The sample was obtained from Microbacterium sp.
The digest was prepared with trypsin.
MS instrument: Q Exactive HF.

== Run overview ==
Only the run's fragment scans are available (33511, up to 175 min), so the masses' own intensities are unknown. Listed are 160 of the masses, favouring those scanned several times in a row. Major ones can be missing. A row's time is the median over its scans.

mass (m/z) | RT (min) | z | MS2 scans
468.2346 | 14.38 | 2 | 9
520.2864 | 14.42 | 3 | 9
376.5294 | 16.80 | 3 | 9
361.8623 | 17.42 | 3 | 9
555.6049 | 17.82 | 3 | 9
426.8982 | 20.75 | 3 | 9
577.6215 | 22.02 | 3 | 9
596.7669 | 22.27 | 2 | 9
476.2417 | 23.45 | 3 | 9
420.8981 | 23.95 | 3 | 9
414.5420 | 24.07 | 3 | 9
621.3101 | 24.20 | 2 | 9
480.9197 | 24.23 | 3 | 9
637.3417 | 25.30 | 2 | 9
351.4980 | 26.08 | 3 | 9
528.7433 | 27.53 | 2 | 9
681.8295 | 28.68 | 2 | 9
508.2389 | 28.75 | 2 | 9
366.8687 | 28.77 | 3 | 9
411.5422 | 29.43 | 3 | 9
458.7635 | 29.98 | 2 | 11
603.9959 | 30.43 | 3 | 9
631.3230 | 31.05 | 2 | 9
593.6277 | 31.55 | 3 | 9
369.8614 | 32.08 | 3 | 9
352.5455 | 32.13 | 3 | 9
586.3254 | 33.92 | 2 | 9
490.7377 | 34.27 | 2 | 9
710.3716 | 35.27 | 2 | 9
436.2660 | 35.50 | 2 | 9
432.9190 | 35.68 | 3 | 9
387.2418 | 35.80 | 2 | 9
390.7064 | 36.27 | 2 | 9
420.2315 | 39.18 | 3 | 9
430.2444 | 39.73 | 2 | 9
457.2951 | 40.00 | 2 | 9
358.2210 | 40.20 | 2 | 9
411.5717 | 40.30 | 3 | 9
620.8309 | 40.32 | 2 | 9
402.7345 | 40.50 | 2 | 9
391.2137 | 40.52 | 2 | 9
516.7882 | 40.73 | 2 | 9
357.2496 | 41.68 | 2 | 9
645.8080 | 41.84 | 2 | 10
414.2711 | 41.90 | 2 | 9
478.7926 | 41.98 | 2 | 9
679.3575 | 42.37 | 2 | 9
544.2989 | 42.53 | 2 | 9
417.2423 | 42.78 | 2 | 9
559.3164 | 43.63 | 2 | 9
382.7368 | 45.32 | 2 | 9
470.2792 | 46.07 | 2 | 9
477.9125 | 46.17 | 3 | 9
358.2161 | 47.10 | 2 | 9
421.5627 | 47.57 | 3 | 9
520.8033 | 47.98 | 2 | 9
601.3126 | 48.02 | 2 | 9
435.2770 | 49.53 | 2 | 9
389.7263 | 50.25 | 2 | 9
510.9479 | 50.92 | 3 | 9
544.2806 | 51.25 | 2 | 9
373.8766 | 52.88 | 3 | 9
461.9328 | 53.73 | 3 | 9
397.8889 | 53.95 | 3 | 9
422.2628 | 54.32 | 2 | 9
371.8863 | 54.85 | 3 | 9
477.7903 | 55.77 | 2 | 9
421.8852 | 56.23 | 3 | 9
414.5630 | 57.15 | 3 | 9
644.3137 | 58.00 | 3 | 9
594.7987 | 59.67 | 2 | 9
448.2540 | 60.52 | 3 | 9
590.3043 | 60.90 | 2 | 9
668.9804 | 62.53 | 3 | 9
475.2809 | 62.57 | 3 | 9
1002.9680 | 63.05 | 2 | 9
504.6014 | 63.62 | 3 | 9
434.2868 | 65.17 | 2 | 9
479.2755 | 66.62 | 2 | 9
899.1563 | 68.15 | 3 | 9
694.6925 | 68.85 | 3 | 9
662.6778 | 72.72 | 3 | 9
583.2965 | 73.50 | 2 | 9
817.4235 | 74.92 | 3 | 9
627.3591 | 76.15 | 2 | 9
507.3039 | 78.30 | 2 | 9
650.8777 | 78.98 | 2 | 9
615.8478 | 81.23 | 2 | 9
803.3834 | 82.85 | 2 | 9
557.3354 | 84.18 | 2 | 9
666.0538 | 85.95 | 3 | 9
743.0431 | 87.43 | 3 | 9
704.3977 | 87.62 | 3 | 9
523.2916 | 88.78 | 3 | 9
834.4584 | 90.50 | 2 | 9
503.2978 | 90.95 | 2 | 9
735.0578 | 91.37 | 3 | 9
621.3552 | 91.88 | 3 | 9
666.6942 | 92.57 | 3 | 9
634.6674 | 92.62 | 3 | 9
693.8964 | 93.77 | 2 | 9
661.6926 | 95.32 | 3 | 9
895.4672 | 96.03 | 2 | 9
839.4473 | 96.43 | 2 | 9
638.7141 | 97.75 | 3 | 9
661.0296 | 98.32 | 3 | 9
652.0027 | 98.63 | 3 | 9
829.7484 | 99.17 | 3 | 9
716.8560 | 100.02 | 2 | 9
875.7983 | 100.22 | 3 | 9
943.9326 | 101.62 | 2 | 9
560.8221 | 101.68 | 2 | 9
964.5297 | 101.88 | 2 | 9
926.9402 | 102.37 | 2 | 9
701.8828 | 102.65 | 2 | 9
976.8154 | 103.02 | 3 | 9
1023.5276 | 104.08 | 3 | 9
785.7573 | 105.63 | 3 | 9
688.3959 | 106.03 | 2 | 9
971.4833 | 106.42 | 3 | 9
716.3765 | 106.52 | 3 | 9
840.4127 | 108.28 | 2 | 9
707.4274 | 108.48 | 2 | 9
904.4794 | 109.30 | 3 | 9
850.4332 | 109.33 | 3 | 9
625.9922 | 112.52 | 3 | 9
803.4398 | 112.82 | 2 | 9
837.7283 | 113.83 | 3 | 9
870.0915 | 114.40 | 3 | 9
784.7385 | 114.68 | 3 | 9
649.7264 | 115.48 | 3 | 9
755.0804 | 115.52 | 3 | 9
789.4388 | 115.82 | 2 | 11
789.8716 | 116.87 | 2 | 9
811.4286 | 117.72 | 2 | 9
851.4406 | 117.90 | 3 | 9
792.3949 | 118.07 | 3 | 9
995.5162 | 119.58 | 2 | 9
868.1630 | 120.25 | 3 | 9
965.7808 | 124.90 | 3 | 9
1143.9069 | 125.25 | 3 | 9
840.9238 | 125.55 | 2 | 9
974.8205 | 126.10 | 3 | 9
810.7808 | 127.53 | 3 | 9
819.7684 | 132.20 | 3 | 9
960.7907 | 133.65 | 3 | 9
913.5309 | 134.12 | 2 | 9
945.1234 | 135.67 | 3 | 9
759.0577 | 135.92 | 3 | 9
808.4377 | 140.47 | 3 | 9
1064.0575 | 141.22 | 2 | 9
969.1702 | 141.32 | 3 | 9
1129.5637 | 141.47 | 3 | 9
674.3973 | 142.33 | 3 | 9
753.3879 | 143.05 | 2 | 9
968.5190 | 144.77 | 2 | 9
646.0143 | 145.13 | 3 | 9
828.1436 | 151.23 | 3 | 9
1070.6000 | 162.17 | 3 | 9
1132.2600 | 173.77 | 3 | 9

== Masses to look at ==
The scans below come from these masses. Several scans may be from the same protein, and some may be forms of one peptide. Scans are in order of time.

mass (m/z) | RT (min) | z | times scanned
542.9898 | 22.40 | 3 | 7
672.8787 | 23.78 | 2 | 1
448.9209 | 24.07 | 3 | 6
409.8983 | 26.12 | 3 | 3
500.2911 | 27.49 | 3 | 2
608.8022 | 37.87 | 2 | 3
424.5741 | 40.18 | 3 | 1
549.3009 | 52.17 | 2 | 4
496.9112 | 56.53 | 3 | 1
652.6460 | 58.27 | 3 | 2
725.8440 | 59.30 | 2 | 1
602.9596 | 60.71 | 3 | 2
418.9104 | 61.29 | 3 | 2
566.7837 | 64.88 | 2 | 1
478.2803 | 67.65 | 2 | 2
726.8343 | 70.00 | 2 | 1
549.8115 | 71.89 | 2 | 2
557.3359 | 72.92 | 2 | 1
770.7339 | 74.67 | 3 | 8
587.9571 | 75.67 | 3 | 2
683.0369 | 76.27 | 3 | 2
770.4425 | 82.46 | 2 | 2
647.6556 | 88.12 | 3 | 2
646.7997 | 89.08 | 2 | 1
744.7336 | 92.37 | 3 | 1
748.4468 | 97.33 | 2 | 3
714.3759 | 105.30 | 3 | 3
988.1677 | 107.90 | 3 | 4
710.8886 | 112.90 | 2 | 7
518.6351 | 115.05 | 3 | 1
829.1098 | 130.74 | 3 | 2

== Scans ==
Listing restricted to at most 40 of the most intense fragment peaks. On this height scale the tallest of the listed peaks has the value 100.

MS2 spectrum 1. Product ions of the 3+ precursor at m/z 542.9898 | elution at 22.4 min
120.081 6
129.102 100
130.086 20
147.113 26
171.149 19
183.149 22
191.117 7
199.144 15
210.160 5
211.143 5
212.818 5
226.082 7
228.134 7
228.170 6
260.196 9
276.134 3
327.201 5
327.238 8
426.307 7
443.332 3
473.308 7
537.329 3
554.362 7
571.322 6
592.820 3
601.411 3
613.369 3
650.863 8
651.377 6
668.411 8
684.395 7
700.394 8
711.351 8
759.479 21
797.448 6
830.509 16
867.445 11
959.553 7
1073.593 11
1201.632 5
Sequence: KVVVQNEAGTKNVIK (0.99)
Peak annotations:
  129.10 y1-H2O
  130.09 y1-NH3
  147.11 y1
  171.15 internal VV-CO
  199.14 internal VV
  210.16 b2-H2O
  211.14 b2-NH3
  228.13 internal VQ
  228.17 b2
  260.20 y2
  327.20 internal VVQ
  327.24 b3
  426.31 b4
  473.31 y4
  554.36 b5
  592.82 y11-NH3^2
  601.41 y5
  650.86 y12^2
  651.38 b6-NH3
  668.41 b6
  684.40 b13^2
  700.39 y13^2
  759.48 y7
  797.45 b7
  830.51 y8
  959.55 y9
  1073.59 y10

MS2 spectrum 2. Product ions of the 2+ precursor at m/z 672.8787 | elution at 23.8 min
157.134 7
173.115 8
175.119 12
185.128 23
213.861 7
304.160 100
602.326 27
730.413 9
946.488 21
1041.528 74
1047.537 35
Sequence: IAITSEKPQTTR (0.99)
Peak annotations:
  157.13 a2
  175.12 y1
  185.13 b2
  602.33 y5
  730.41 y6
  946.49 y8
  1047.54 y9

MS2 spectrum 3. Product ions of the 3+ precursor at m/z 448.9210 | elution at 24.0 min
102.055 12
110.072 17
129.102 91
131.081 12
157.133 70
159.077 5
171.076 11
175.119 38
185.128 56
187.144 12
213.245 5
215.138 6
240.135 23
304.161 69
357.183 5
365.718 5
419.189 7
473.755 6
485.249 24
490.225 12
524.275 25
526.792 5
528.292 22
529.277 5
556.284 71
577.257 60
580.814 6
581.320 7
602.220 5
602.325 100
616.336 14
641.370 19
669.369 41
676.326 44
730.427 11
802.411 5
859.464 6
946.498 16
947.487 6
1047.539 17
The same neutral mass as scan 2, in a different charge state and at about the same time. Shared peaks include that scan's b2, y1, y5, y6, y8 and y9.
Sequence: IAITSEKPQTTR (0.99)
Peak annotations:
  102.06 E immonium
  157.13 a2
  175.12 y1
  185.13 b2
  365.72 y6^2
  473.76 y8^2
  524.28 y9^2
  526.79 b10-NH3^2
  580.81 y10^2
  581.32 y10^2+i
  602.33 y5
  616.34 y11^2
  730.43 y6
  859.46 y7
  946.50 y8
  1047.54 y9
Looks chimeric with: RAEQALVSADER, charge 3, m/z 448.90; its peaks: y2 304.16, y3 419.19, b4 485.25, y4 490.23, b5 556.28, y5 577.26, b6 669.37, y6 676.33

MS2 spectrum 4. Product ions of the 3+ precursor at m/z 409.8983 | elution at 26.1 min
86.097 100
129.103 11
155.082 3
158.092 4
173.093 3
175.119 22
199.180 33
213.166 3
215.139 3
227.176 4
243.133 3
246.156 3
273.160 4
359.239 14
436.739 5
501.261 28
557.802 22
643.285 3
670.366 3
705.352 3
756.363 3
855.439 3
Sequence: IIEANGRDIAR (0.99)
Peak annotations:
  86.10 L/I immonium
  158.09 y1-NH3
  175.12 y1
  199.18 a2
  215.14 internal IE-CO
  227.18 b2
  243.13 internal IE
  246.16 y2
  359.24 y3
  436.74 y8^2
  501.26 y9^2
  557.80 y10^2
  670.37 y6-NH3
  855.44 y8-NH3

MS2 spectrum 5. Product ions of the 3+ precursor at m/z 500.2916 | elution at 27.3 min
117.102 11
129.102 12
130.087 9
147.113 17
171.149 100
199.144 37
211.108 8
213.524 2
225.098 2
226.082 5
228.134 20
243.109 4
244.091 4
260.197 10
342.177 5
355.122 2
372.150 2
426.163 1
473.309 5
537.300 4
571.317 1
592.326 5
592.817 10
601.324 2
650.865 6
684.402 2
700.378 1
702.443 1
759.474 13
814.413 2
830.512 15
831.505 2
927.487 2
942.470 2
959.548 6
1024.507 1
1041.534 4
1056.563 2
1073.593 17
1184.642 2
Relative to scan 1, the neutral mass is about 128.09 Da lighter. The peaks in common include scan 1's y1, y2, y4, y7, y8, y9, y10 and y12^2. Moved by the same mass: scan 1's b3 to 199.14 (b2 here).
Sequence: VVVQNEAGTKNVIK (0.99)
Peak annotations:
  129.10 y1-H2O
  130.09 y1-NH3
  147.11 y1
  171.15 a2
  199.14 b2
  226.08 internal NE-H2O
  228.13 internal VQ
  243.11 internal QN
  244.09 internal NE
  260.20 y2
  342.18 internal VQN
  372.15 internal QNE
  473.31 y4
  537.30 y10^2
  592.33 y11-H2O^2
  592.82 y11-NH3^2
  601.32 y11^2
  650.87 y12^2
  702.44 y6
  759.47 y7
  830.51 y8
  959.55 y9
  1056.56 y10-NH3
  1073.59 y10
  1184.64 y11-NH3

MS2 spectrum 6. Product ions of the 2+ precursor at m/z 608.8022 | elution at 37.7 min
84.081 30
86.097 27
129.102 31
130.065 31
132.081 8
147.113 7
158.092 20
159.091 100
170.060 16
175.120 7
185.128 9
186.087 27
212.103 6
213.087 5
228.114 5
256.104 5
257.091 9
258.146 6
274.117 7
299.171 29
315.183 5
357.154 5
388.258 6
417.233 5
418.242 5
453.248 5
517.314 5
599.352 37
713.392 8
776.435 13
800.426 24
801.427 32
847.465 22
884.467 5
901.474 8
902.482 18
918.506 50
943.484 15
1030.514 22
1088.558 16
Sequence: WSTENPNLQK (0.99)
Peak annotations:
  84.08 K-NH3 immonium
  86.10 L/I immonium
  129.10 y1-H2O
  147.11 y1
  159.09 W immonium
  256.10 b2-H2O
  258.15 y2-NH3
  274.12 b2
  357.15 b3-H2O
  388.26 y3
  453.25 internal PNLQ
  599.35 y5
  713.39 y6
  943.48 y8
  1030.51 y9
Looks chimeric with: NAIAASTAVTAAR, charge 2, m/z 608.83; its peaks: y1 175.12, b2 186.09, b3 299.17, y4 418.24, y9 847.47, y10 918.51

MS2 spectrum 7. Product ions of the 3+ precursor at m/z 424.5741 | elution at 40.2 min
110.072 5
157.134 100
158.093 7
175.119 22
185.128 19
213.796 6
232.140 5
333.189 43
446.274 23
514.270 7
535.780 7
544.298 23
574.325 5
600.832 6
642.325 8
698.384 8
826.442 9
Sequence: ALERVEQITGR (0.99)
Peak annotations:
  157.13 a2
  158.09 y1-NH3
  175.12 y1
  185.13 b2
  232.14 y2
  333.19 y3
  446.27 y4
  535.78 y9-NH3^2
  544.30 y9^2
  574.33 y5
  600.83 y10^2
  698.38 b6
  826.44 b7

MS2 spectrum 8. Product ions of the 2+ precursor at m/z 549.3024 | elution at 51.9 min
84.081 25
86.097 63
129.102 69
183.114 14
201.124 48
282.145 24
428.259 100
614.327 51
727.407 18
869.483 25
Sequence: EVAALADPVGR (0.90)
Peak annotations:
  86.10 L/I immonium
  201.12 a2
  282.15 b3-H2O
  428.26 y4
  614.33 y6
  727.41 y7
  869.48 y9

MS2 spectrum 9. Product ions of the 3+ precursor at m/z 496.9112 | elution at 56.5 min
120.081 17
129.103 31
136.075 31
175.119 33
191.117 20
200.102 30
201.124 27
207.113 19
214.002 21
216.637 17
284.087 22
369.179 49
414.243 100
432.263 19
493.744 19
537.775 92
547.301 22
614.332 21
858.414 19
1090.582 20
Sequence: EGDLAQAWADTRR (0.90)
Peak annotations:
  175.12 y1
  216.64 y3^2
  284.09 b3-H2O
  432.26 y3
  493.74 y8-NH3^2
  537.78 y9^2
  858.41 y7-NH3

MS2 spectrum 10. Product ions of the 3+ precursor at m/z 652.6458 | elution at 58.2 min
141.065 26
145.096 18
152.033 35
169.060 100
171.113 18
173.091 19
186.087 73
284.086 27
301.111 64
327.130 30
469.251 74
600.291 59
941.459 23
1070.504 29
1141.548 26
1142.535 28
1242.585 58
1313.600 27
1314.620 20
Sequence: GQDATGIATAEANGVMHNAK (0.90)
Peak annotations:
  145.10 internal AT-CO
  169.06 b2-NH3
  171.11 internal GI
  173.09 internal AT
  186.09 b2
  284.09 b3-NH3
  301.11 b3
  469.25 y4
  600.29 y5
  941.46 y9
  1070.50 y10
  1141.55 y11
  1242.59 y12

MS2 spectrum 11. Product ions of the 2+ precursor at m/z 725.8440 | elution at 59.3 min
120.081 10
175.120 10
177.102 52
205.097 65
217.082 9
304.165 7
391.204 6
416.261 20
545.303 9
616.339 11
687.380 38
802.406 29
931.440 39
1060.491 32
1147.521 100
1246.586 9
Sequence: GFVSEEDAAELQR (0.99)
Peak annotations:
  120.08 F immonium
  175.12 y1
  177.10 a2
  205.10 b2
  217.08 internal SE
  304.17 b3
  416.26 y3
  545.30 y4
  616.34 y5
  687.38 y6
  802.41 y7
  931.44 y8
  1060.49 y9
  1147.52 y10
  1246.59 y11

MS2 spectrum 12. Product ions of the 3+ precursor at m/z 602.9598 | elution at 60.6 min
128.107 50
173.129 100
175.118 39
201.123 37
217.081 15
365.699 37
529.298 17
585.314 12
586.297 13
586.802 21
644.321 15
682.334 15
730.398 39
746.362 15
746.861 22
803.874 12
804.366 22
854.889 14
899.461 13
Sequence: VTDGFDDVIDGSGRTPR (0.90)
Peak annotations:
  173.13 a2
  175.12 y1
  201.12 b2
  217.08 internal TD
  365.70 y7^2
  529.30 y10^2
  586.80 y11^2
  644.32 y12^2
  730.40 y7
  746.36 y14^2
  746.86 y14^2+i
  803.87 y15^2

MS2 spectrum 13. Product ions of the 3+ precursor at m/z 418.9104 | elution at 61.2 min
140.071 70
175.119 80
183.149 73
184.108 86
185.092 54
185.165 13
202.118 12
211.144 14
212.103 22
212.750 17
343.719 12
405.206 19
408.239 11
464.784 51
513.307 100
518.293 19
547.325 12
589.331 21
Sequence: QTPIEEIIRR (0.99)
Peak annotations:
  175.12 y1
  183.15 internal PI-CO
  202.12 a2
  211.14 internal PI
  212.10 b2-H2O
  343.72 y5^2
  408.24 y6^2
  464.78 y7^2
  513.31 y8^2

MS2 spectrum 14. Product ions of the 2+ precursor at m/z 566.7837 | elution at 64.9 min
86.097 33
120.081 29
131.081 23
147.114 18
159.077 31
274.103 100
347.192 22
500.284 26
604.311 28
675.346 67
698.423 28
Sequence: TGDALAAWAEK (0.99)
Peak annotations:
  86.10 L/I immonium
  131.08 a2
  147.11 y1
  159.08 b2
  274.10 b3
  347.19 y3
  604.31 y5
  675.35 y6

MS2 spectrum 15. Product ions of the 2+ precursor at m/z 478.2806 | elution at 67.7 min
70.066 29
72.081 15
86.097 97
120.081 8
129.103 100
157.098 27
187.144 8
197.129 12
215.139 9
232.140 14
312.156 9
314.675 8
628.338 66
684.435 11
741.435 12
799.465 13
Sequence: LTLPLADGR (0.90)
Peak annotations:
  70.07 P immonium
  86.10 L/I immonium
  187.14 a2
  197.13 b2-H2O
  215.14 b2
  232.14 y2
  314.68 y6^2
  628.34 y6
  741.44 y7

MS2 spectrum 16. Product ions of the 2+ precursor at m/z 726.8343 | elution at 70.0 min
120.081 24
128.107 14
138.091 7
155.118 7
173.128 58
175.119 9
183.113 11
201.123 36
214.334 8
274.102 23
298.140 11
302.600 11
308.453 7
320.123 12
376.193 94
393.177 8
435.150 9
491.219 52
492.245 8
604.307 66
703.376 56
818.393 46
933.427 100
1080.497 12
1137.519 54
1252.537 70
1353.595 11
Compared with scan 12, this peptide measures about 354.20 Da lighter. Recurring here: scan 12's b2 and y1. Moved by the same mass: scan 12's y7 to 376.19 (y4 here).
Sequence: VTDGFDDVIDGSGR (0.99)
Peak annotations:
  120.08 F immonium
  173.13 a2
  175.12 y1
  183.11 b2-H2O
  201.12 b2
  274.10 internal TDG
  298.14 b3-H2O
  320.12 internal DGF
  376.19 y4
  435.15 internal DGFD
  491.22 y5
  604.31 y6
  703.38 y7
  818.39 y8
  933.43 y9
  1080.50 y10
  1137.52 y11
  1252.54 y12
  1353.60 y13

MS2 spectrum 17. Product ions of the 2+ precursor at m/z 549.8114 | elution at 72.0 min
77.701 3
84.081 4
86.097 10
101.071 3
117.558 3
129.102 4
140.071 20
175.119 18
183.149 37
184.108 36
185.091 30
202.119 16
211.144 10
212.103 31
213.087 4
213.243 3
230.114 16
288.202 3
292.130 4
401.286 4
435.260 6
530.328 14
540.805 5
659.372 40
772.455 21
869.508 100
Sequence: QTPIEEIIR (0.99)
Peak annotations:
  86.10 L/I immonium
  101.07 a1
  175.12 y1
  183.15 internal PI-CO
  202.12 a2
  211.14 internal PI
  212.10 b2-H2O
  213.09 b2-NH3
  230.11 b2
  288.20 y2
  401.29 y3
  435.26 y7^2
  530.33 y4
  540.81 precursor-H2O^2
  659.37 y5
  772.46 y6
  869.51 y7

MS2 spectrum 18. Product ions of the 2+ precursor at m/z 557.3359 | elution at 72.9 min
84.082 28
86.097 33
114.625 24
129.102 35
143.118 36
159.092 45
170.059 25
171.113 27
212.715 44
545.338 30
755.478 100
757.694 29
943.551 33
Sequence: AVTSPLSIVAR (0.90)
Peak annotations:
  86.10 L/I immonium
  143.12 a2
  171.11 b2
  545.34 y5
  755.48 y7
  943.55 y9

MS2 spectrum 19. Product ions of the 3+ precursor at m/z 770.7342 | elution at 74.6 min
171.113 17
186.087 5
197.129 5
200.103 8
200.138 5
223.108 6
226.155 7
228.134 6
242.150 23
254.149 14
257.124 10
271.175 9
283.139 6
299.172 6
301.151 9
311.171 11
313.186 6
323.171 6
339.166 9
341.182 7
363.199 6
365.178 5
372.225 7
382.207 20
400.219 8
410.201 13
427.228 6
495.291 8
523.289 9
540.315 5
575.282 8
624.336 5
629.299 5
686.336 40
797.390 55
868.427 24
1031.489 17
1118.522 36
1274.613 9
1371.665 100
Sequence: LGQQSPADGLKELQATADQLGLG (0.60)
Peak annotations:
  171.11 b2
  228.13 y3-H2O
  271.18 a3
  299.17 b3
  410.20 b4-NH3
  427.23 b4
  797.39 b8

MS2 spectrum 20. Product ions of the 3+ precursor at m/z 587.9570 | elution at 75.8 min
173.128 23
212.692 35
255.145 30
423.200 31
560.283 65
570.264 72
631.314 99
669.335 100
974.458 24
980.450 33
Sequence: GHEVFVIDSFANSSPR (0.90)
Peak annotations:
  255.15 y2-NH3
  423.20 b4
  560.28 y5
  570.26 b5
  631.31 y6
  669.34 b6
  980.45 y9

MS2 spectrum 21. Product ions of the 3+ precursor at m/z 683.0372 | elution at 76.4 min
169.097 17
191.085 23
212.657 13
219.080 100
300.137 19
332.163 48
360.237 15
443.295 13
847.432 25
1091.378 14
Sequence: SMIIPAMLGHTIAVHDGRK (0.60)
Peak annotations:
  169.10 internal PA
  191.09 a2
  219.08 b2
  300.14 internal PAM
  332.16 b3
  360.24 y3

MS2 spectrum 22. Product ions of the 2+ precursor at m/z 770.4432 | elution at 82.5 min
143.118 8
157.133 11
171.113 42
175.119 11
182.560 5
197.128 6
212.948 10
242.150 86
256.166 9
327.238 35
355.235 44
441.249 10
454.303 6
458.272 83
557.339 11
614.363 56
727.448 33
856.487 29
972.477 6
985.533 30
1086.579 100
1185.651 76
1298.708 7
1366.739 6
Sequence: VAAIVTEELGVPVSR (0.99)
Peak annotations:
  143.12 a2
  171.11 b2
  175.12 y1
  197.13 internal VP
  242.15 b3
  256.17 internal AAI
  327.24 a4
  355.24 b4
  441.25 y4-NH3
  454.30 b5
  458.27 y4
  557.34 y5
  614.36 y6
  727.45 y7
  856.49 y8
  985.53 y9
  1086.58 y10
  1185.65 y11

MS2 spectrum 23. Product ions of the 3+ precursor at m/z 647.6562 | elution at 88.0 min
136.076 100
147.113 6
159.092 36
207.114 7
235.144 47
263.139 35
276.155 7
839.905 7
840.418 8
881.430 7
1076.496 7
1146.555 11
Sequence: VYAFGDRTGDALAAWAEK (0.60)
Peak annotations:
  136.08 Y immonium
  147.11 y1
  159.09 W immonium
  235.14 a2
  263.14 b2
  276.16 y2
  839.91 y16^2

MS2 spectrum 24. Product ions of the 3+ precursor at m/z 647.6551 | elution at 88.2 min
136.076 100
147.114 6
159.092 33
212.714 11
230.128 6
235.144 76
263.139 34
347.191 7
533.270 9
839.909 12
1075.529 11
Sequence: VYAFGDRTGDALAAWAEK (0.60)
Peak annotations:
  136.08 Y immonium
  147.11 y1
  159.09 W immonium
  235.14 a2
  263.14 b2
  347.19 y3
  533.27 y4
  839.91 y16^2

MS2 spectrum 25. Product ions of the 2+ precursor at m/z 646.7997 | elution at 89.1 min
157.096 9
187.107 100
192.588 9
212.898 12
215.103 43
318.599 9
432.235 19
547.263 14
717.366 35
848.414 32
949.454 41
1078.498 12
Sequence: DVETMAVDAWR (0.99)
Peak annotations:
  187.11 a2
  215.10 b2
  432.24 y3
  547.26 y4
  717.37 y6
  848.41 y7
  949.45 y8
  1078.50 y9

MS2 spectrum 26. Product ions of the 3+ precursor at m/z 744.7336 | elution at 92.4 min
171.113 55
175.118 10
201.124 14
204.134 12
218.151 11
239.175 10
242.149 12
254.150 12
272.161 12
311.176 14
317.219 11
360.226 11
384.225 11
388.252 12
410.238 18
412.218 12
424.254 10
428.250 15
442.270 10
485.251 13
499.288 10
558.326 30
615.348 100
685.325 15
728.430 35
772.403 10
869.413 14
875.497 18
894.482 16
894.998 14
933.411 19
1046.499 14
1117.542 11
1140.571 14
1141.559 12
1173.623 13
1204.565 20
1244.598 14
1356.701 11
Sequence: unidentified
Seems to contain ions of: AGISDPGRPTGSFLFLGPTGVGK, charge 3, m/z 744.40; its peaks: y2 204.13, b3 242.15, y4 360.23, y6 558.33, y7 615.35, y8 728.43, y9 875.50

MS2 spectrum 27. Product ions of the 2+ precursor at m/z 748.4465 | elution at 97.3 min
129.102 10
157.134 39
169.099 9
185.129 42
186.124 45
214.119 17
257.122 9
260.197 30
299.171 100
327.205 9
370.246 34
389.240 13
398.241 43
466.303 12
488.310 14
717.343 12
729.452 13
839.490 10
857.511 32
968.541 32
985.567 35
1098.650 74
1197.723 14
Sequence: ALNVLQQAGLVELK (0.99)
Peak annotations:
  129.10 y1-H2O
  157.13 a2
  185.13 b2
  186.12 internal NV-CO
  214.12 internal NV
  257.12 internal QQ
  260.20 y2
  299.17 b3
  327.21 internal LNV
  370.25 a4
  389.24 y3
  398.24 b4
  488.31 y4
  729.45 y7
  857.51 y8
  968.54 y9-NH3
  985.57 y9
  1098.65 y10
  1197.72 y11

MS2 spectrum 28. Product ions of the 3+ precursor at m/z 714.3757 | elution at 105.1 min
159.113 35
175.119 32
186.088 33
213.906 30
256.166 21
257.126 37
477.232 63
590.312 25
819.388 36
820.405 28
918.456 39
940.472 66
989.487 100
Sequence: AALAQGADLEIVAVNDLTDNK (0.90)
Peak annotations:
  186.09 internal QG
  256.17 b3
  257.13 internal AQG
  477.23 y4
  590.31 y5
  819.39 y7
  918.46 y8
  940.47 b10
  989.49 y9

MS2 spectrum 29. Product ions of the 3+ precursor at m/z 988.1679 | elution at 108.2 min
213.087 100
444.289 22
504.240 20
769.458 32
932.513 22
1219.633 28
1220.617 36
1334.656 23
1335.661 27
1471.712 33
Sequence: IVPDYGVEFTGLTVHDTGEYPVEVGIR (0.60)
Peak annotations:
  213.09 internal PD
  444.29 y4
  769.46 y7
  932.51 y8
  1219.63 y11
  1334.66 y12
  1335.66 y12+i
  1471.71 y13

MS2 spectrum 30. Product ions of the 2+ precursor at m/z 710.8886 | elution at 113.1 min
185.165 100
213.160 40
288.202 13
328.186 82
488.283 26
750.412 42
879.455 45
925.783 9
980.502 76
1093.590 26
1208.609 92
Sequence: LVDLTEYVAERL (0.99)
Peak annotations:
  185.17 a2
  213.16 b2
  288.20 y2
  328.19 b3
  488.28 y4
  750.41 y6
  879.46 y7
  980.50 y8
  1093.59 y9
  1208.61 y10

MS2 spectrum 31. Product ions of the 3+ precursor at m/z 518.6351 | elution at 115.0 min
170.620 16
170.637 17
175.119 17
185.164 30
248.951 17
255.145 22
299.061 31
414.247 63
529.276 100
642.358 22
Sequence: VLESIAVSLLDAAPR (0.90)
Peak annotations:
  175.12 y1
  185.16 a2
  255.15 y2-NH3
  414.25 y4
  529.28 y5
  642.36 y6

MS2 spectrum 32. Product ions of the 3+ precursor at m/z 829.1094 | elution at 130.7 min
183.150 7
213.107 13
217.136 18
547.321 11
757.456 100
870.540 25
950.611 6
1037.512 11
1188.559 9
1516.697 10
Sequence: LMEVDSLREDWAAVIPLSALTR (0.60)
Peak annotations:
  217.14 a2
  547.32 y5
  757.46 y7
  870.54 y8
  1188.56 b10
  1516.70 b13

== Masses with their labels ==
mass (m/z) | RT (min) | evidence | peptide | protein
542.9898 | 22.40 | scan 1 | KVVVQNEAGTKNVIK | rpsS
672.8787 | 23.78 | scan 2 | IAITSEKPQTTR | era
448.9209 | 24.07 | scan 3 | IAITSEKPQTTR | era
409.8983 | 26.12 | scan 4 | IIEANGRDIAR | proA
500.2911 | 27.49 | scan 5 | VVVQNEAGTKNVIK | rpsS
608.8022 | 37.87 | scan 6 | WSTENPNLQK | nrdF
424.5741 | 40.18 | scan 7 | ALERVEQITGR | galE
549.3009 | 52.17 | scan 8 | EVAALADPVGR | proA
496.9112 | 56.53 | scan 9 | EGDLAQAWADTRR | galE
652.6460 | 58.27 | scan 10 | GQDATGIATAEANGVMHNAK | purF
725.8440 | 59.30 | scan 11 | GFVSEEDAAELQR | Alpha/beta hydrolase (A0AAD3X457)
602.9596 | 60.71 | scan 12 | VTDGFDDVIDGSGRTPR | 3-hydroxybenzoate 4-monooxygenase (A0AAD3ZYF2)
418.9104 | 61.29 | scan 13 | QTPIEEIIRR | 3-hydroxybenzoate 4-monooxygenase (A0AAD3ZYF2)
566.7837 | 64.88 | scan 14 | TGDALAAWAEK | 3-hydroxybenzoate 4-monooxygenase (A0AAD3ZYF2)
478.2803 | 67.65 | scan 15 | LTLPLADGR | Alpha/beta hydrolase (A0AAD3X457)
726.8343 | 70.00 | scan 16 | VTDGFDDVIDGSGR | 3-hydroxybenzoate 4-monooxygenase (A0AAD3ZYF2)
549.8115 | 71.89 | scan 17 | QTPIEEIIR | 3-hydroxybenzoate 4-monooxygenase (A0AAD3ZYF2)
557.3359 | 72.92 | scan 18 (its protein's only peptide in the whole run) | AVTSPLSIVAR | ROK family transcriptional regulator (A0AAJ5VBK7) (rests on one peptide)
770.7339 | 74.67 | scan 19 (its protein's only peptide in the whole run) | LGQQSPADGLKELQATADQLGLG (uncertain) | ABC transporter substrate-binding protein (A0A147F296), if the peptide is right (rests on one peptide)
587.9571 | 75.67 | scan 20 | GHEVFVIDSFANSSPR | galE
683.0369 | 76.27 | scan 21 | SMIIPAMLGHTIAVHDGRK (uncertain) | rpsS, if the peptide is right
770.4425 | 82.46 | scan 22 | VAAIVTEELGVPVSR | Hydantoinase/oxoprolinase family protein (A0ACD4B727)
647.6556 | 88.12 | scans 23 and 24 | VYAFGDRTGDALAAWAEK (uncertain) | 3-hydroxybenzoate 4-monooxygenase (A0AAD3ZYF2), if the peptide is right
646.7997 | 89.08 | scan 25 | DVETMAVDAWR | galE
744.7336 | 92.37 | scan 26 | unknown | -
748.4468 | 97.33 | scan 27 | ALNVLQQAGLVELK | MetQ/NlpA family ABC transporter substrate-binding protein (A0ACD4B9F6)
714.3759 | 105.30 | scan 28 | AALAQGADLEIVAVNDLTDNK | gap
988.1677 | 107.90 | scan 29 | IVPDYGVEFTGLTVHDTGEYPVEVGIR (uncertain) | 3-hydroxybenzoate 4-monooxygenase (A0AAD3ZYF2), if the peptide is right
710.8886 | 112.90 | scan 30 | LVDLTEYVAERL | gap
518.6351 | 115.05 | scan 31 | VLESIAVSLLDAAPR | proA
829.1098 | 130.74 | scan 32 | LMEVDSLREDWAAVIPLSALTR (uncertain) | era, if the peptide is right

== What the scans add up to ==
- Scans 1 and 5: 2 peptides of 30S ribosomal protein S19 (rpsS, A0ACD4B4A0, Microbacterium maritypicum). These scans cover residues 18-32 of its 93 residues. Scan 21 may belong here too.
- Scans 4, 8 and 31: 3 peptides of Gamma-glutamyl phosphate reductase (proA, A0AAD4A0K4, Microbacterium maritypicum). These scans cover residues 31-56 and 86-96 of its 417 residues.
- Scans 7, 9, 20 and 25: 4 peptides of UDP-glucose 4-epimerase GalE (galE, A0ACD4B2G5, Microbacterium maritypicum). These scans cover residues 24-50, 293-305 and 317-327 of its 338 residues.
- Scans 11 and 15: 2 peptides of Alpha/beta hydrolase (F6W70_06195, A0AAD3X457, Microbacterium maritypicum). These scans cover residues 30-38 and 259-271 of its 308 residues.
- Scans 12, 13, 14, 16 and 17: 5 peptides of 3-hydroxybenzoate 4-monooxygenase (F6W70_14600, A0AAD3ZYF2, Microbacterium maritypicum). These scans cover residues 286-295, 322-338 and 499-509 of its 623 residues. Scans 23, 24 and 29 may belong here too.
- Scans 28 and 30: 2 peptides of Type I glyceraldehyde-3-phosphate dehydrogenase (gap, A0ACD4B9X8, Microbacterium maritypicum). These scans cover residues 20-40 and 325-336 of its 336 residues.